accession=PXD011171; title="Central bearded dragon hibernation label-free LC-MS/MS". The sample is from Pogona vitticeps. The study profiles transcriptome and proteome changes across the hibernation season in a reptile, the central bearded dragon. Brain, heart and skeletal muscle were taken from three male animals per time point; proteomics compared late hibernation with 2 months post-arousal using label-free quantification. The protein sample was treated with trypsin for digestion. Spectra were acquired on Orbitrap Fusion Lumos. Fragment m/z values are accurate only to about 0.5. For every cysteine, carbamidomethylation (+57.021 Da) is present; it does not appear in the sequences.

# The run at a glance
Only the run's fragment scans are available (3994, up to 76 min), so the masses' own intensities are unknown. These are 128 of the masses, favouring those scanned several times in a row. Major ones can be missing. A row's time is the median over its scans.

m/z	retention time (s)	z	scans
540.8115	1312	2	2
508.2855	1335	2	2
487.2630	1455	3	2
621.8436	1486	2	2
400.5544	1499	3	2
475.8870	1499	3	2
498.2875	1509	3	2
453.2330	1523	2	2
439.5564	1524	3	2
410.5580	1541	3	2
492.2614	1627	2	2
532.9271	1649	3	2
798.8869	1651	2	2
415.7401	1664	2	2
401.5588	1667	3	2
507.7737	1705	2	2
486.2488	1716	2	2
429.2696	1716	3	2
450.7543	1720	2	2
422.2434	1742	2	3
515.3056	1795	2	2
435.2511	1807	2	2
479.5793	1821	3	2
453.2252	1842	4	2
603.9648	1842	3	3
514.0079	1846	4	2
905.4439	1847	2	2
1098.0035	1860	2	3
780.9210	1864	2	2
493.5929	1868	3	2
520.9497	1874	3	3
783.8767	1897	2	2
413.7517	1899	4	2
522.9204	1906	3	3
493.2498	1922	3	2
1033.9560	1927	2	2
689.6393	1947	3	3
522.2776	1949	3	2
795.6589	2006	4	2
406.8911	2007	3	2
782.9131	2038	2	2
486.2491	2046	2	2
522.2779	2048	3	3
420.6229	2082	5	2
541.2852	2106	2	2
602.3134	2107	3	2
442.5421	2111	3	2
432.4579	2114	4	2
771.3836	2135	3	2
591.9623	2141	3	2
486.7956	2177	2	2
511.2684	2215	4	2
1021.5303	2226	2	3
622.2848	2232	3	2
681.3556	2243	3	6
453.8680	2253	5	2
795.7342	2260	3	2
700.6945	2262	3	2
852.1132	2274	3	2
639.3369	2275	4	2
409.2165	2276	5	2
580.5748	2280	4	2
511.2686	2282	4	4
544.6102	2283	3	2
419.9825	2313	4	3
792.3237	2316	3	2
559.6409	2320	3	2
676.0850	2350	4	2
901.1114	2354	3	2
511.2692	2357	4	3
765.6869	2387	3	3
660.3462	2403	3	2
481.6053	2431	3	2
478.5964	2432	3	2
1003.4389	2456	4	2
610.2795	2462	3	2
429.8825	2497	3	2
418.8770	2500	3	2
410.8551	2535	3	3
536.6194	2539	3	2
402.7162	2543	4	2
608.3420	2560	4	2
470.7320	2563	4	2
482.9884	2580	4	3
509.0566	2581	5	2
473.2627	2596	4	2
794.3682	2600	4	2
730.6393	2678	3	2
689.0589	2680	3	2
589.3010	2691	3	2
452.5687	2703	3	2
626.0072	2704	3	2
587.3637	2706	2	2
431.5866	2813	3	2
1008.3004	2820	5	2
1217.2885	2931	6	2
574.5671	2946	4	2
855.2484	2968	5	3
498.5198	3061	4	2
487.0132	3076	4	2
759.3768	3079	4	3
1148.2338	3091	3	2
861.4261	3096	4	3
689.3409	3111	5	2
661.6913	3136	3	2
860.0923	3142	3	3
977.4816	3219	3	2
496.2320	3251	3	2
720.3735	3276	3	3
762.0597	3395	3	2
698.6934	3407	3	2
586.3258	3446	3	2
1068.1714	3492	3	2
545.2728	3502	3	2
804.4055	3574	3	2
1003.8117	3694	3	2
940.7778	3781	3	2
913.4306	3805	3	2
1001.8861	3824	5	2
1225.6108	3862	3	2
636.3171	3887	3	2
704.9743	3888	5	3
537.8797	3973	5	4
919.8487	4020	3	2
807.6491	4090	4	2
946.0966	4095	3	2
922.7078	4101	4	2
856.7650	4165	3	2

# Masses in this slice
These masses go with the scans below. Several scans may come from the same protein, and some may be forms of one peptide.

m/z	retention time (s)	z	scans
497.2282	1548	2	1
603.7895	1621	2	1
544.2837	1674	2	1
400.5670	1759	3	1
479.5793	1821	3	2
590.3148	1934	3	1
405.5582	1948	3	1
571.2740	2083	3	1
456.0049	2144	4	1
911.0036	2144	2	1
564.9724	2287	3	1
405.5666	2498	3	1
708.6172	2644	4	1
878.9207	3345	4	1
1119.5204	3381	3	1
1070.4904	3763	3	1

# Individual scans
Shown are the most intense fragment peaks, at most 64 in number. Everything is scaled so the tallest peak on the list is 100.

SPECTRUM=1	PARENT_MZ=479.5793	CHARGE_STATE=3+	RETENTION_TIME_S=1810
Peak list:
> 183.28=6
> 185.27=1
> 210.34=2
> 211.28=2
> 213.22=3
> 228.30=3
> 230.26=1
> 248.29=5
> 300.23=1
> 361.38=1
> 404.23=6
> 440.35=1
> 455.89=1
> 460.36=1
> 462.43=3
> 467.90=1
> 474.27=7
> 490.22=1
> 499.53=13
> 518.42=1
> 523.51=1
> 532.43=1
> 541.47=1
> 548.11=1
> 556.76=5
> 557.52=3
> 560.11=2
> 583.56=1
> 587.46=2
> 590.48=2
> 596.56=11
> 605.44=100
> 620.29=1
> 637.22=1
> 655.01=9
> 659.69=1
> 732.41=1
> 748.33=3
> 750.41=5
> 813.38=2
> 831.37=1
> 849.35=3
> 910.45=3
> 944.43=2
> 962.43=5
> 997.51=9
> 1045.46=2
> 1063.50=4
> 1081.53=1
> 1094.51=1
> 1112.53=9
Proposed sequence: KVPDSCCKTITK, 99%
From: Tetraspanin (CD151, A0A6J0STU9)
Annotated peaks:
b2-NH3+	211.28
b2+	228.30
y2+	248.29
y10+++	404.23
y4+	462.43
y8++	499.53
y9++	556.76
y10-H2O++	596.56
y10++	605.44
y11++	655.01
y6+	750.41
y7+	910.45
y8+	997.51
y9+	1112.53

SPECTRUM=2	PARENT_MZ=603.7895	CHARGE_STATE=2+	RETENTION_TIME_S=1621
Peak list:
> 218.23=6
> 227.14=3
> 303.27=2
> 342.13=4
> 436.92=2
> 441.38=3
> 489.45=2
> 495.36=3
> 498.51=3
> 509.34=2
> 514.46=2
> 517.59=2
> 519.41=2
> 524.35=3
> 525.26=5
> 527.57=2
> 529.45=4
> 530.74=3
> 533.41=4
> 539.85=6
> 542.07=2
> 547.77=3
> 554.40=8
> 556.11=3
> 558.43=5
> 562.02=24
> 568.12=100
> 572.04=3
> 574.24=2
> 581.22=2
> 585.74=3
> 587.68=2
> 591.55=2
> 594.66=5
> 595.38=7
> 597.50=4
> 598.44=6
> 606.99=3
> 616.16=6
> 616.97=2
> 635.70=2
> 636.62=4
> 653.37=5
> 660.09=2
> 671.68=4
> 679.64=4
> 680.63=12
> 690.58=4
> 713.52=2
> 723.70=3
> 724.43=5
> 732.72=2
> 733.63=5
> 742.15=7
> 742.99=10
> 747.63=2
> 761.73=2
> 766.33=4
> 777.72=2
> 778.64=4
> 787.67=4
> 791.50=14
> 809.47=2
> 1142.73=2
Proposed sequence: GRKVPDSCCK, 90%
From: Tetraspanin (CD151, A0A6J0STU9)
Annotated peaks:
b3+	342.13
b4+	441.38
y4+	554.40
b6+	653.37
y6+	766.33

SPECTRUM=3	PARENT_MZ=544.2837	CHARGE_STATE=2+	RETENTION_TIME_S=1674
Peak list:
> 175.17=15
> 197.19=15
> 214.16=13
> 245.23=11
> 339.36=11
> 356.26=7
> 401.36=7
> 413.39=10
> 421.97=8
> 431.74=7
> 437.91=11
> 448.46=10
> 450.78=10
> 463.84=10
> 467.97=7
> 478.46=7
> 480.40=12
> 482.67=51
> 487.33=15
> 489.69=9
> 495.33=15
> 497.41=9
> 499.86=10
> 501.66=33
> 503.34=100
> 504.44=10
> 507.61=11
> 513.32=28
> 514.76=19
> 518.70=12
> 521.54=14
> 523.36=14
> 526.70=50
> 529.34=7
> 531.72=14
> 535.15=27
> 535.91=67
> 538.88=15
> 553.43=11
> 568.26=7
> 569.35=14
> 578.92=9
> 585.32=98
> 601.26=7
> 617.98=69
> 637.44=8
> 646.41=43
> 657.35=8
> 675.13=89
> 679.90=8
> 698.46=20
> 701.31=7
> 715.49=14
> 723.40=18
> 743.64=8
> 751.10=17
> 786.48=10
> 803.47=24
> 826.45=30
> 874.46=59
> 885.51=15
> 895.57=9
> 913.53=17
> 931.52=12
Proposed sequence: GRAQGDLQSR, 99%
From: Late secretory pathway protein AVL9 homolog isoform X1 (AVL9, A0ABM5GQK1)
Annotated peaks:
y1+	175.17
b2-NH3+	197.19
b2+	214.16
b4+	413.39
y8++	437.91
y4+	503.34
y4+ M+1	504.44
b6-NH3+	568.26
b6+	585.32
y5-NH3+	601.26
y6-H2O+	657.35
b7+	698.46
y7+	803.47
b8+	826.45
y8+	874.46
a9+	885.51
b9-H2O+	895.57
b9+	913.53

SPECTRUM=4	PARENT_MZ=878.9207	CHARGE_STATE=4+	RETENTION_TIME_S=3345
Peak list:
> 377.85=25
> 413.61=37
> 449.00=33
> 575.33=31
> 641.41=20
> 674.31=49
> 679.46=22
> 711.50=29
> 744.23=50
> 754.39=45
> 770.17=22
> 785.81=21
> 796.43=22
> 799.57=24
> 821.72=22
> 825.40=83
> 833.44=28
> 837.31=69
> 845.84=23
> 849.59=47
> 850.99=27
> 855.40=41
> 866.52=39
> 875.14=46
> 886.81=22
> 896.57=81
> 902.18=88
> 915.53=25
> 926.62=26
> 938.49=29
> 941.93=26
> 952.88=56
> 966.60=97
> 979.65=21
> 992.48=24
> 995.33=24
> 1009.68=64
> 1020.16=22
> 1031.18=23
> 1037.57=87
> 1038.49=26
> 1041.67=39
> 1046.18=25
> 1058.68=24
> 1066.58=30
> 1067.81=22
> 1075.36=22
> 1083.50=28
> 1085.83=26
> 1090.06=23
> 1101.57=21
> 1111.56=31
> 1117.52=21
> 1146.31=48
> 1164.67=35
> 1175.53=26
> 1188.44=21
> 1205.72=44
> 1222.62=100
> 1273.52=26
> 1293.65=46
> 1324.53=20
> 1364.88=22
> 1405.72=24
Proposed sequence: RAEINGLAALGKYEGSGDECGAAGQSLYVANHAY, 99%
From: Fructose-bisphosphate aldolase (ALDOC, A0ABM5ENT0)
Annotated peaks:
b7++	377.85
b8++	413.61
b9++	449.00
y5+	575.33
b6+	641.41
y6+	674.31
b13++	679.46
y14++	711.50
b14++	744.23
b7+	754.39
b8+	825.40
y7+	837.31
b26+++	855.40
b9+	896.57
b18++	902.18
y18++	941.93
b19++	966.60
b10-NH3+	992.48
b10+	1009.68
y9+	1037.57
y9+ M+1	1038.49
b11+	1066.58
b21++	1075.36
b22-H2O++	1101.57
b33+++	1111.56
b23++	1146.31
y11+	1222.62
y12+	1293.65

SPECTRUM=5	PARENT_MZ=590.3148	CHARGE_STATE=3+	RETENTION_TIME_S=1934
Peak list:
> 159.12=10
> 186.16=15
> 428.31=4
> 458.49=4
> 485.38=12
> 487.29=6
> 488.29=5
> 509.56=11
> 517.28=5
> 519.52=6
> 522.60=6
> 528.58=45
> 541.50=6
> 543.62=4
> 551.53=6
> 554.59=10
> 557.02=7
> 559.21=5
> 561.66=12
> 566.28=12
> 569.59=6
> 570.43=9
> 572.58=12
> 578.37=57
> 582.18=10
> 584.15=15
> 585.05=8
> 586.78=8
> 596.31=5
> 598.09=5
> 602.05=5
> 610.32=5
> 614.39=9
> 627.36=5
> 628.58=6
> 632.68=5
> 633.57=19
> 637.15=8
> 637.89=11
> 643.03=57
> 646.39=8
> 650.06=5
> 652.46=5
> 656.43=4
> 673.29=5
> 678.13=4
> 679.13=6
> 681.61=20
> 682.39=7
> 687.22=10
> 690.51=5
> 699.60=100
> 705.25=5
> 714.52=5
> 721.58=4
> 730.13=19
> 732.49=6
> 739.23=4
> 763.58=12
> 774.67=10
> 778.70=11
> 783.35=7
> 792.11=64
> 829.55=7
Proposed sequence: SVGKIEPSSQSPGRSPR, 90%
From: ELKS/Rab6-interacting/CAST family member 1 isoform X1 (ERC1, A0ABM5GE60)
Annotated peaks:
a2+	159.12
b5+	485.38
y14+++	509.56
y15+++	528.58
y16+++	561.66
y5+	572.58
y11++	578.37
b6+	614.39
y12++	643.03
y13++	699.60
y14++	763.58
y15++	792.11

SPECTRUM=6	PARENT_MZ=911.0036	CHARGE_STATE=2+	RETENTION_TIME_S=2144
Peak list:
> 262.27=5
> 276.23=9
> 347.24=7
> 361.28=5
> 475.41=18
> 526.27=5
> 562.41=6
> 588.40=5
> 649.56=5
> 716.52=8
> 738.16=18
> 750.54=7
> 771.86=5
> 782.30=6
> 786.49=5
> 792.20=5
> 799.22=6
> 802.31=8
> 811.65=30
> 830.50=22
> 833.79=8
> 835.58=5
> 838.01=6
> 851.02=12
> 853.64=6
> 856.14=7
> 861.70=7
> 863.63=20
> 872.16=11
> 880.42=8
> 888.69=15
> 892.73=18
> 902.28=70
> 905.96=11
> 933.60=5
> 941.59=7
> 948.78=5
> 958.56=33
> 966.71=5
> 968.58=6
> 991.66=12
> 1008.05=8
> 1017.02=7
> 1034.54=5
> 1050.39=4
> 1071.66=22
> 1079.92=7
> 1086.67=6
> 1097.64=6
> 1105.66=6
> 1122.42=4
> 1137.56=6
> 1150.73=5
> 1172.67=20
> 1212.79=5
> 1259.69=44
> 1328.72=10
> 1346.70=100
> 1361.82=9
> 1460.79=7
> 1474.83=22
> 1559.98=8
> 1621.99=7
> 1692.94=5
Proposed sequence: KAFKSSTIQNQQVVSR, 99%
From: Wiskott-Aldrich syndrome protein family member (LOC110074267, A0ABM5EVC0)
Annotated peaks:
y2+	262.27
b3+	347.24
y3+	361.28
b4+	475.41
b5+	562.41
y5+	588.40
b6+	649.56
y6+	716.52
y13++	738.16
b7+	750.54
y14++	811.65
y7+	830.50
a8+	835.58
y15-H2O++	838.01
b8+	863.63
p-H2O++	902.28
y8-NH3+	941.59
y8+	958.56
b9+	991.66
y9+	1071.66
b10+	1105.66
y10+	1172.67
y11+	1259.69
y12-H2O+	1328.72
y12+	1346.70
b12+	1361.82
b13+	1460.79
y13+	1474.83
b14+	1559.98
y14+	1621.99
y15+	1692.94

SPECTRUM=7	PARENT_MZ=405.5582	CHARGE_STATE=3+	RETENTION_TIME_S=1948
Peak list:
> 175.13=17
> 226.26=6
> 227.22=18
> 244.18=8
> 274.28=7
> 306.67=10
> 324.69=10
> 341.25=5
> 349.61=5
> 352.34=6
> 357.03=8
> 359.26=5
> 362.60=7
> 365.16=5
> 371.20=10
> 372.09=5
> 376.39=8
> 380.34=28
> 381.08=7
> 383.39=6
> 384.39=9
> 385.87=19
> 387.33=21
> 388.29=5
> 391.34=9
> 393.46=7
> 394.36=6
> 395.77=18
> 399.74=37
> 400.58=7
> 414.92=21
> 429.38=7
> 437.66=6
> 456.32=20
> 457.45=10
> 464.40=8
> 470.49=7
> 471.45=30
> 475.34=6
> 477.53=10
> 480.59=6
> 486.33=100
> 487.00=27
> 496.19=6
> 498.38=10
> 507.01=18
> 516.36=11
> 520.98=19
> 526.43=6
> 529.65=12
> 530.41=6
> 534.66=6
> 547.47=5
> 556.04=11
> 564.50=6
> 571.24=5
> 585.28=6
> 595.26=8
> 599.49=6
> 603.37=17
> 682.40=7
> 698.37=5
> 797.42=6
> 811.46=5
Proposed sequence: SRPDRSELVR, 99%
From: Myocardin-related transcription factor B isoform X3 (MRTFB, A0ABM5F0M3)
Annotated peaks:
y1+	175.13
b2-NH3+	227.22
b2+	244.18
y2+	274.28
b5++	306.67
y8+++	324.69
b3+	341.25
y6++	380.34
y3+	387.33
y3+ M+1	388.29
p-H2O+++	399.74
b7++	414.92
b4+	456.32
b8++	471.45
y8++	486.33
y4-H2O+	498.38
y4+	516.36
b9++	520.98
y9++	564.50
y5+	603.37
b6-NH3+	682.40

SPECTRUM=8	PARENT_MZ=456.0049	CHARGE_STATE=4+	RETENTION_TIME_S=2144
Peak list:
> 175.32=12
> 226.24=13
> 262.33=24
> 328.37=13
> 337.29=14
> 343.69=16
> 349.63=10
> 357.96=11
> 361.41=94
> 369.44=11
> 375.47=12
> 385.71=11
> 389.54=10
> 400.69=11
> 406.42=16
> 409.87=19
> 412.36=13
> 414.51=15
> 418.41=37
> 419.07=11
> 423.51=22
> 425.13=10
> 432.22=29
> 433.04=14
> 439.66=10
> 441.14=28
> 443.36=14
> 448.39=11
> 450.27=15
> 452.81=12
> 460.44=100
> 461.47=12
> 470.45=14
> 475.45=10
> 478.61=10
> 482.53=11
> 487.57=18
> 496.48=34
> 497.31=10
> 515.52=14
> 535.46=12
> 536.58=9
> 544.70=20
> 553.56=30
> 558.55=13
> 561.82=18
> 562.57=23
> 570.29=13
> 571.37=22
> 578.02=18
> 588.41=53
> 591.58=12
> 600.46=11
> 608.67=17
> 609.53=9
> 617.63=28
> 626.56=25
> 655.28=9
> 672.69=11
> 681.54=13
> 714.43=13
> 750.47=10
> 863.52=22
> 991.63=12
Same neutral mass as scan 6, at another charge and at about the same time. Recurring here: that scan's b4+, b5+, b7+, b8+, b9+, y2+, y3+ and y5+.
Proposed sequence: KAFKSSTIQNQQVVSR, 99%
From: Wiskott-Aldrich syndrome protein family member (LOC110074267, A0ABM5EVC0)
Annotated peaks:
y1+	175.32
y2+	262.33
y3+	361.41
y4-NH3+	443.36
y4+	460.44
y4+ M+1	461.47
b4+	475.45
b9++	496.48
b10++	553.56
b5+	562.57
y5+	588.41
b11++	617.63
b12++	681.54
b7+	750.47
b8+	863.52
b9+	991.63

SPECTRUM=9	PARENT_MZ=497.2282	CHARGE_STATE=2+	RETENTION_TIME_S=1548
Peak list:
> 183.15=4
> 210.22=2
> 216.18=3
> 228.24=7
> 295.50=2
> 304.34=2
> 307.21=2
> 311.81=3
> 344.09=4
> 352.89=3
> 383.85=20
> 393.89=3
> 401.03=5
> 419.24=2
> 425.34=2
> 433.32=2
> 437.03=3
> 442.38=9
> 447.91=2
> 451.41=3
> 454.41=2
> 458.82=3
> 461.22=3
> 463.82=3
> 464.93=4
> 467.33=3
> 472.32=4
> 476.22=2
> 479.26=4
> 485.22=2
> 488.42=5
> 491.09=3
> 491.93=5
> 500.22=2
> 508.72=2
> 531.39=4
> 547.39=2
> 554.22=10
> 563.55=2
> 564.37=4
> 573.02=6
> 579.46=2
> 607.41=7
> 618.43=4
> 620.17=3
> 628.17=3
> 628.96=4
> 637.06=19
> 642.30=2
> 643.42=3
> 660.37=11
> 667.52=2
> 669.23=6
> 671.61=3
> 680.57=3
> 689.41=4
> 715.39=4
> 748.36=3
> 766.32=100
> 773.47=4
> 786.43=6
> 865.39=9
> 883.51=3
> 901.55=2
Relative to scan 2, this peptide measures about 213.12 Da lighter. Recurring here: scan 2's y4+ and y6+. Moved by the same mass: that scan's b4+ to 228.24 (b2+ here).
Proposed sequence: KVPDSCCK, 99%
From: Tetraspanin (CD151, A0A6J0STU9)
Annotated peaks:
b2-H2O+	210.22
b2+	228.24
y6++	383.85
y3+	467.33
y4+	554.22
y6-H2O+	748.36
y6+	766.32
y7+	865.39

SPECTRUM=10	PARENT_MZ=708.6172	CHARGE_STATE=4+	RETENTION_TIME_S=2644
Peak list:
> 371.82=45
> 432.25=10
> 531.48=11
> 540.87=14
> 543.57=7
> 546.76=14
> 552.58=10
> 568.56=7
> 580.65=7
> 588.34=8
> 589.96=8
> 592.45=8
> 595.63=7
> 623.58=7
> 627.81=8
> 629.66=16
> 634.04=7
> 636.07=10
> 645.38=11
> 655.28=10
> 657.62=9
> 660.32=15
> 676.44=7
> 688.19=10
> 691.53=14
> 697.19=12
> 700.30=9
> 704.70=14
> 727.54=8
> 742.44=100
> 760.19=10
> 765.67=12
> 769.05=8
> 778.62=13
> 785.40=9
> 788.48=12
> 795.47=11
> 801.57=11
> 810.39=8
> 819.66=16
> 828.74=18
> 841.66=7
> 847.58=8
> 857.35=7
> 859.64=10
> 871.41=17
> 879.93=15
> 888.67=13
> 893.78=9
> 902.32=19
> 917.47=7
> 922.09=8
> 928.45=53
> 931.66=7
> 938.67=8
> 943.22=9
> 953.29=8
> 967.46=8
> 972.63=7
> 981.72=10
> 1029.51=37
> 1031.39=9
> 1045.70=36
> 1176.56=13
Proposed sequence: NQVTSPDRMLVVVCGEAGSGKSVITAR, 85%; or another sequence or form, 15%
From: Uncharacterized protein isoform X1 (LOC110083972, A0A6J0UD75)
Annotated peaks:
b7++	371.82
y12++	588.34
y14++	697.19
b7+	742.44
y18++	902.32
y19++	967.46
b9+ or b20++	1029.51
y20++	1045.70

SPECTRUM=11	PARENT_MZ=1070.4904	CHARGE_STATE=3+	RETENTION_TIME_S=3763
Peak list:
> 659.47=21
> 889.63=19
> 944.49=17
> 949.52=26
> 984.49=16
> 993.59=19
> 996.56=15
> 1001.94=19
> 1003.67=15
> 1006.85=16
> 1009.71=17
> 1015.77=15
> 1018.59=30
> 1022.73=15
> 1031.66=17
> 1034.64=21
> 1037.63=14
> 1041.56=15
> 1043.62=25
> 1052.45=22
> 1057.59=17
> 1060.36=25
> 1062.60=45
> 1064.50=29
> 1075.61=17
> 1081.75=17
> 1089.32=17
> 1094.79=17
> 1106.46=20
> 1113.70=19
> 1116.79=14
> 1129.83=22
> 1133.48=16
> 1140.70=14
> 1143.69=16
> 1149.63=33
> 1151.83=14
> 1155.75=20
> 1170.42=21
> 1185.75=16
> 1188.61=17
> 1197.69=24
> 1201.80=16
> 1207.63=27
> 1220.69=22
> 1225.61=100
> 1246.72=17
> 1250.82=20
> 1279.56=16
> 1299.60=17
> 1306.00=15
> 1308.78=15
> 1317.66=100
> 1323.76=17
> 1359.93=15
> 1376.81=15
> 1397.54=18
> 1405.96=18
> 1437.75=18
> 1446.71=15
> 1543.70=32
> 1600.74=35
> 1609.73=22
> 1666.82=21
Proposed sequence: KSDLFQDDLYPDTAGPEPAMEAEEWVAGK, 99%
From: Coronin (CORO1B, A0A6J0ULU7)
Annotated peaks:
y12++	659.47
y8+	889.63
y18++	944.49
b8+	949.52
y9+	1018.59
b9+	1062.60
y10+	1149.63
y22++	1188.61
a10+	1197.69
b10-H2O+	1207.63
y11+	1220.69
b10+	1225.61
y12+	1317.66
b12+	1437.75
y13+	1446.71
y14+	1543.70
y15+	1600.74
b14+	1609.73
b15+	1666.82

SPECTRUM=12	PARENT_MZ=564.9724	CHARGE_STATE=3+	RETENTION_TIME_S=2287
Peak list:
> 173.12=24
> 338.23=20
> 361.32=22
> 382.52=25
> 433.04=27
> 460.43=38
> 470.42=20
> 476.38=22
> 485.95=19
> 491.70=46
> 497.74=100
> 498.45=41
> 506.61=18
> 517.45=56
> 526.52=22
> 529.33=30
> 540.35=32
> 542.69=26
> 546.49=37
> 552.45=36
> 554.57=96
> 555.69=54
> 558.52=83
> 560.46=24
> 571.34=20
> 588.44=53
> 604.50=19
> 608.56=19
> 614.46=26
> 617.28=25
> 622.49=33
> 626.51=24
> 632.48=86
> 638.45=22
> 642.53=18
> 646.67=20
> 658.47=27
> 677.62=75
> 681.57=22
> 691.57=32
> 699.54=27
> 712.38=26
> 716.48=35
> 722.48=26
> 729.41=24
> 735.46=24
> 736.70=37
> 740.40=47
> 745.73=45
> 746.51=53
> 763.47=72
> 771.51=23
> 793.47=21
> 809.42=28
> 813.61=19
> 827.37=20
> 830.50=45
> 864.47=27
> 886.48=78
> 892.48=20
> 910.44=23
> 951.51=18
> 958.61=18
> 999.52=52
Compared with scan 8, this peptide measures about 128.10 Da lighter. The peaks in common include that scan's y3+, y4+ and y5+. Moved by the same mass, divided by the ion's charge: scan 8's b7+ to 622.49 (b6+ here), b8+ to 735.46 (b7+ here), b12++ to 617.28 (b11++ here).
Proposed sequence: AFKSSTIQNQQVVSR, 98%
From: Wiskott-Aldrich syndrome protein family member (LOC110074267, A0ABM5EVC0)
Annotated peaks:
y3+	361.32
y4+	460.43
y5+	588.44
b11-H2O++	608.56
b11++	617.28
b6+	622.49
y6+	716.48
b7+	735.46
y7+	830.50
y8+	958.61

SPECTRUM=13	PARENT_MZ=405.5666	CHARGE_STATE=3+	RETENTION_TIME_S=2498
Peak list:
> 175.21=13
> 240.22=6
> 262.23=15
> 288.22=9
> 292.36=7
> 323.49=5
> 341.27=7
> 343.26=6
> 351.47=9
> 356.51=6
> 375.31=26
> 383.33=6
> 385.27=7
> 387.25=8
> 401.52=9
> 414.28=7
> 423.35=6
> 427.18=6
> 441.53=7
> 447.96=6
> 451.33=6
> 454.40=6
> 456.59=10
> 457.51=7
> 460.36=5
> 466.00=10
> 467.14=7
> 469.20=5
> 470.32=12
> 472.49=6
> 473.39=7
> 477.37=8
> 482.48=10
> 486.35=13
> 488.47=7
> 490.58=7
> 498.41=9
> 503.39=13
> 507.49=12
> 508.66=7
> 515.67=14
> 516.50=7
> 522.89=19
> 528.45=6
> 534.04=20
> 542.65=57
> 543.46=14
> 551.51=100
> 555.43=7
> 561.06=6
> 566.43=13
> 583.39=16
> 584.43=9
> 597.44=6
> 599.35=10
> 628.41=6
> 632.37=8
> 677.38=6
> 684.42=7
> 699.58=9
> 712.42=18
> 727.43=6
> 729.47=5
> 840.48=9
Proposed sequence: IARLEEQLSR, 99%
From: Coronin (CORO1B, A0A6J0ULU7)
Annotated peaks:
y1+	175.21
y2+	262.23
b5++	292.36
b3+	341.27
y3+	375.31
b4+	454.40
b8++	477.37
y4-NH3+	486.35
y4+	503.39
y9-H2O++	542.65
y9++	551.51
b5-NH3+	566.43
b5+	583.39
y5+	632.37
b6+	712.42
b7+	840.48

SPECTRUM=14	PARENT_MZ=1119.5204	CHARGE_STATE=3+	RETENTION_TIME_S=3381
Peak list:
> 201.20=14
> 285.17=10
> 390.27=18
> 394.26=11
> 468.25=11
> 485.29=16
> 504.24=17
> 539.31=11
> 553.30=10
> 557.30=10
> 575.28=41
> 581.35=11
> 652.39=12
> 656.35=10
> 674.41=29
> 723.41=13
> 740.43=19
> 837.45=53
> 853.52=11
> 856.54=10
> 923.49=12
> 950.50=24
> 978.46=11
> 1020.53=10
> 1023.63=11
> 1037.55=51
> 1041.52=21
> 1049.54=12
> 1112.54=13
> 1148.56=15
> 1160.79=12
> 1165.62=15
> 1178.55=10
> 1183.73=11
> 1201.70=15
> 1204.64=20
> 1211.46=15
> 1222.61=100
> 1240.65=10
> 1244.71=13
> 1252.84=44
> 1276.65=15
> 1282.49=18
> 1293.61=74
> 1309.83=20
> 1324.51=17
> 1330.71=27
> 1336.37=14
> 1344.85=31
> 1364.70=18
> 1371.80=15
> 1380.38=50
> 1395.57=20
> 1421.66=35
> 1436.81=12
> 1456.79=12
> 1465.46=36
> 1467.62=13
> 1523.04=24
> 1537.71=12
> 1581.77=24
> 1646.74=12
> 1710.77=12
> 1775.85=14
Relative to scan 4, the neutral mass is about 156.11 Da lighter. Recurring here: that scan's y5+, y6+, y7+, y9+, y11+ and y12+. Shifted by that mass: that scan's b6+ to 485.29 (b5+ here), b9+ to 740.43 (b8+ here), b10+ to 853.52 (b9+ here).
Proposed sequence: AEINGLAALGKYEGSGDECGAAGQSLYVANHAY, 99%
From: Fructose-bisphosphate aldolase (ALDOC, A0ABM5ENT0)
Annotated peaks:
b2+	201.20
y3+	390.27
b5-NH3+	468.25
b5+	485.29
y4+	504.24
y5-H2O+	557.30
y5+	575.28
b6-NH3+	581.35
b7-NH3+	652.39
y6-H2O+	656.35
y6+	674.41
b8-NH3+	723.41
b8+	740.43
y7+	837.45
b9+	853.52
y8+	950.50
y9-NH3+ or b11-H2O+	1020.53
b21-H2O++	1023.63
y9+	1037.55
y10-NH3+	1148.56
b24++	1160.79
y10+	1165.62
b12-H2O+	1183.73
b12+	1201.70
y11+	1222.61
y24++	1252.84
y12-NH3+	1276.65
y12+	1293.61
b13+	1330.71
y26++	1344.85
y13+	1364.70
y27++	1380.38
y14+	1421.66
y28++	1436.81
b15-H2O+	1456.79
y29++	1465.46
y15+	1581.77
b17+	1646.74
y16+	1710.77
b18+	1775.85

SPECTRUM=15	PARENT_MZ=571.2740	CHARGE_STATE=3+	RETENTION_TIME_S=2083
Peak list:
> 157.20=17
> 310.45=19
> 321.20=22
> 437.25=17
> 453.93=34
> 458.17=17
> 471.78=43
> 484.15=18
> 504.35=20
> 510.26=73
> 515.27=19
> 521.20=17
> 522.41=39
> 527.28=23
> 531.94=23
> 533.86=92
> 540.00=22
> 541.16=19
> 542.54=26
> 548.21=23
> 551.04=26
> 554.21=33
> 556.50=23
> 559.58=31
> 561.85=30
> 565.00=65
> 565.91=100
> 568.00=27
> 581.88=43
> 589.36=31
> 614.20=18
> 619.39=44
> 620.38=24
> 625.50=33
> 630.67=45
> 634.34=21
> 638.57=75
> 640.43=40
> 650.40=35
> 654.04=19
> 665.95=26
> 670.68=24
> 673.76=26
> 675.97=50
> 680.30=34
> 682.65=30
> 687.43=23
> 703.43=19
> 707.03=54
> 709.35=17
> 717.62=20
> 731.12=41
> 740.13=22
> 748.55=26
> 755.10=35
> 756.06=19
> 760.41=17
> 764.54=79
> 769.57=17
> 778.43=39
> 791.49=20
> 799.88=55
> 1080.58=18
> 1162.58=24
Proposed sequence: LADHICSHQDTISSK, 99%
From: Alpha-fetoprotein-like (LOC110089918, A0A6J0V7Y0)
Annotated peaks:
a2+	157.20
y3+	321.20
b4+	437.25
y8++	458.17
y12+++	471.78
y13+++	510.26
b9++	531.94
y14+++	533.86
y10++	581.88
b10++	589.36
y11++	638.57
y6+	650.40
b12-H2O++	687.43
y12++	707.03
b13++	740.13
y13++	764.54
y7+	778.43
y14++	799.88
y10+	1162.58

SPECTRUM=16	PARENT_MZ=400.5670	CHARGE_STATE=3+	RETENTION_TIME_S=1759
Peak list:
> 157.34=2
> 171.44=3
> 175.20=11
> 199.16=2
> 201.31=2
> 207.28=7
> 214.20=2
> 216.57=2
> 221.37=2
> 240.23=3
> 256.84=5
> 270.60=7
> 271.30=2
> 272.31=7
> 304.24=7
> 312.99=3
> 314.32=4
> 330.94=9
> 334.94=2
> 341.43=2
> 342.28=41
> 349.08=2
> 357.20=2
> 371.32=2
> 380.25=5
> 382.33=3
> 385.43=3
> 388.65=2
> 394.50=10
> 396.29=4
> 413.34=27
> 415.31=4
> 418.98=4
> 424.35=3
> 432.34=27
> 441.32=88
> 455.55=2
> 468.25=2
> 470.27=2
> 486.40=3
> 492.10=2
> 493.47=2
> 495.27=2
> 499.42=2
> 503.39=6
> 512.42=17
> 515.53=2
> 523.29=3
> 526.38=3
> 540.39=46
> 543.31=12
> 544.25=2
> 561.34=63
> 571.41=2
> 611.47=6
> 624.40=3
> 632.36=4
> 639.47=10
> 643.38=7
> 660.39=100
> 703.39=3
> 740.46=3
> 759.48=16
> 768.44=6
Proposed sequence: RGQVVVEKER, 99%
From: Coronin (CORO1B, A0A6J0ULU7)
Annotated peaks:
y1+	175.20
b2+	214.20
y2+	304.24
y5++	330.94
b3+	342.28
y6++	380.25
a4+	413.34
y3-NH3+	415.31
y3+	432.34
b4+	441.32
a5+	512.42
b5+	540.39
y4-H2O+	543.31
y4-H2O+ M+1	544.25
y4+	561.34
b6+	639.47
y5+	660.39
y6+	759.48
b7+	768.44

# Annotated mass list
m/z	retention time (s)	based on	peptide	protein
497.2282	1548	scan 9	KVPDSCCK	CD151
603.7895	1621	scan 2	GRKVPDSCCK	CD151
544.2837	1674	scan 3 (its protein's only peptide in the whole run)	GRAQGDLQSR	AVL9 (rests on one peptide)
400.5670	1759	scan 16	RGQVVVEKER	CORO1B
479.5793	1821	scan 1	KVPDSCCKTITK	CD151
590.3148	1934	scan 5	SVGKIEPSSQSPGRSPR	ERC1
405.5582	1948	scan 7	SRPDRSELVR	MRTFB
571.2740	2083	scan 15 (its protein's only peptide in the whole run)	LADHICSHQDTISSK	Alpha-fetoprotein-like (A0A6J0V7Y0) (rests on one peptide)
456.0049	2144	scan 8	KAFKSSTIQNQQVVSR	Wiskott-Aldrich syndrome protein family member (A0ABM5EVC0)
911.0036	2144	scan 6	KAFKSSTIQNQQVVSR	Wiskott-Aldrich syndrome protein family member (A0ABM5EVC0)
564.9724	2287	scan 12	AFKSSTIQNQQVVSR	Wiskott-Aldrich syndrome protein family member (A0ABM5EVC0)
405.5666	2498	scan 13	IARLEEQLSR	CORO1B
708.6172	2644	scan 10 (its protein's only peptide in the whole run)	NQVTSPDRMLVVVCGEAGSGKSVITAR	Uncharacterized protein isoform X1 (A0A6J0UD75) (rests on one peptide)
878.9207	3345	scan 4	RAEINGLAALGKYEGSGDECGAAGQSLYVANHAY	ALDOC
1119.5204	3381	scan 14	AEINGLAALGKYEGSGDECGAAGQSLYVANHAY	ALDOC
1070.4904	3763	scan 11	KSDLFQDDLYPDTAGPEPAMEAEEWVAGK	CORO1B

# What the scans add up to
- Scans 1, 2 and 9: 3 peptides of Tetraspanin (CD151, A0A6J0STU9). These scans cover residues 177-190 of its 253 residues.
- Scans 4 and 14: 2 peptides of Fructose-bisphosphate aldolase (ALDOC, A0ABM5ENT0). These scans cover residues 331-364 of its 364 residues.
- Scans 6, 8 and 12: 2 peptides of Wiskott-Aldrich syndrome protein family member (LOC110074267, A0ABM5EVC0). These scans cover residues 99-114 of its 510 residues.
- Scans 11, 13 and 16: 3 peptides of Coronin (CORO1B, A0A6J0ULU7). These scans cover residues 207-216, 355-383 and 478-487 of its 493 residues.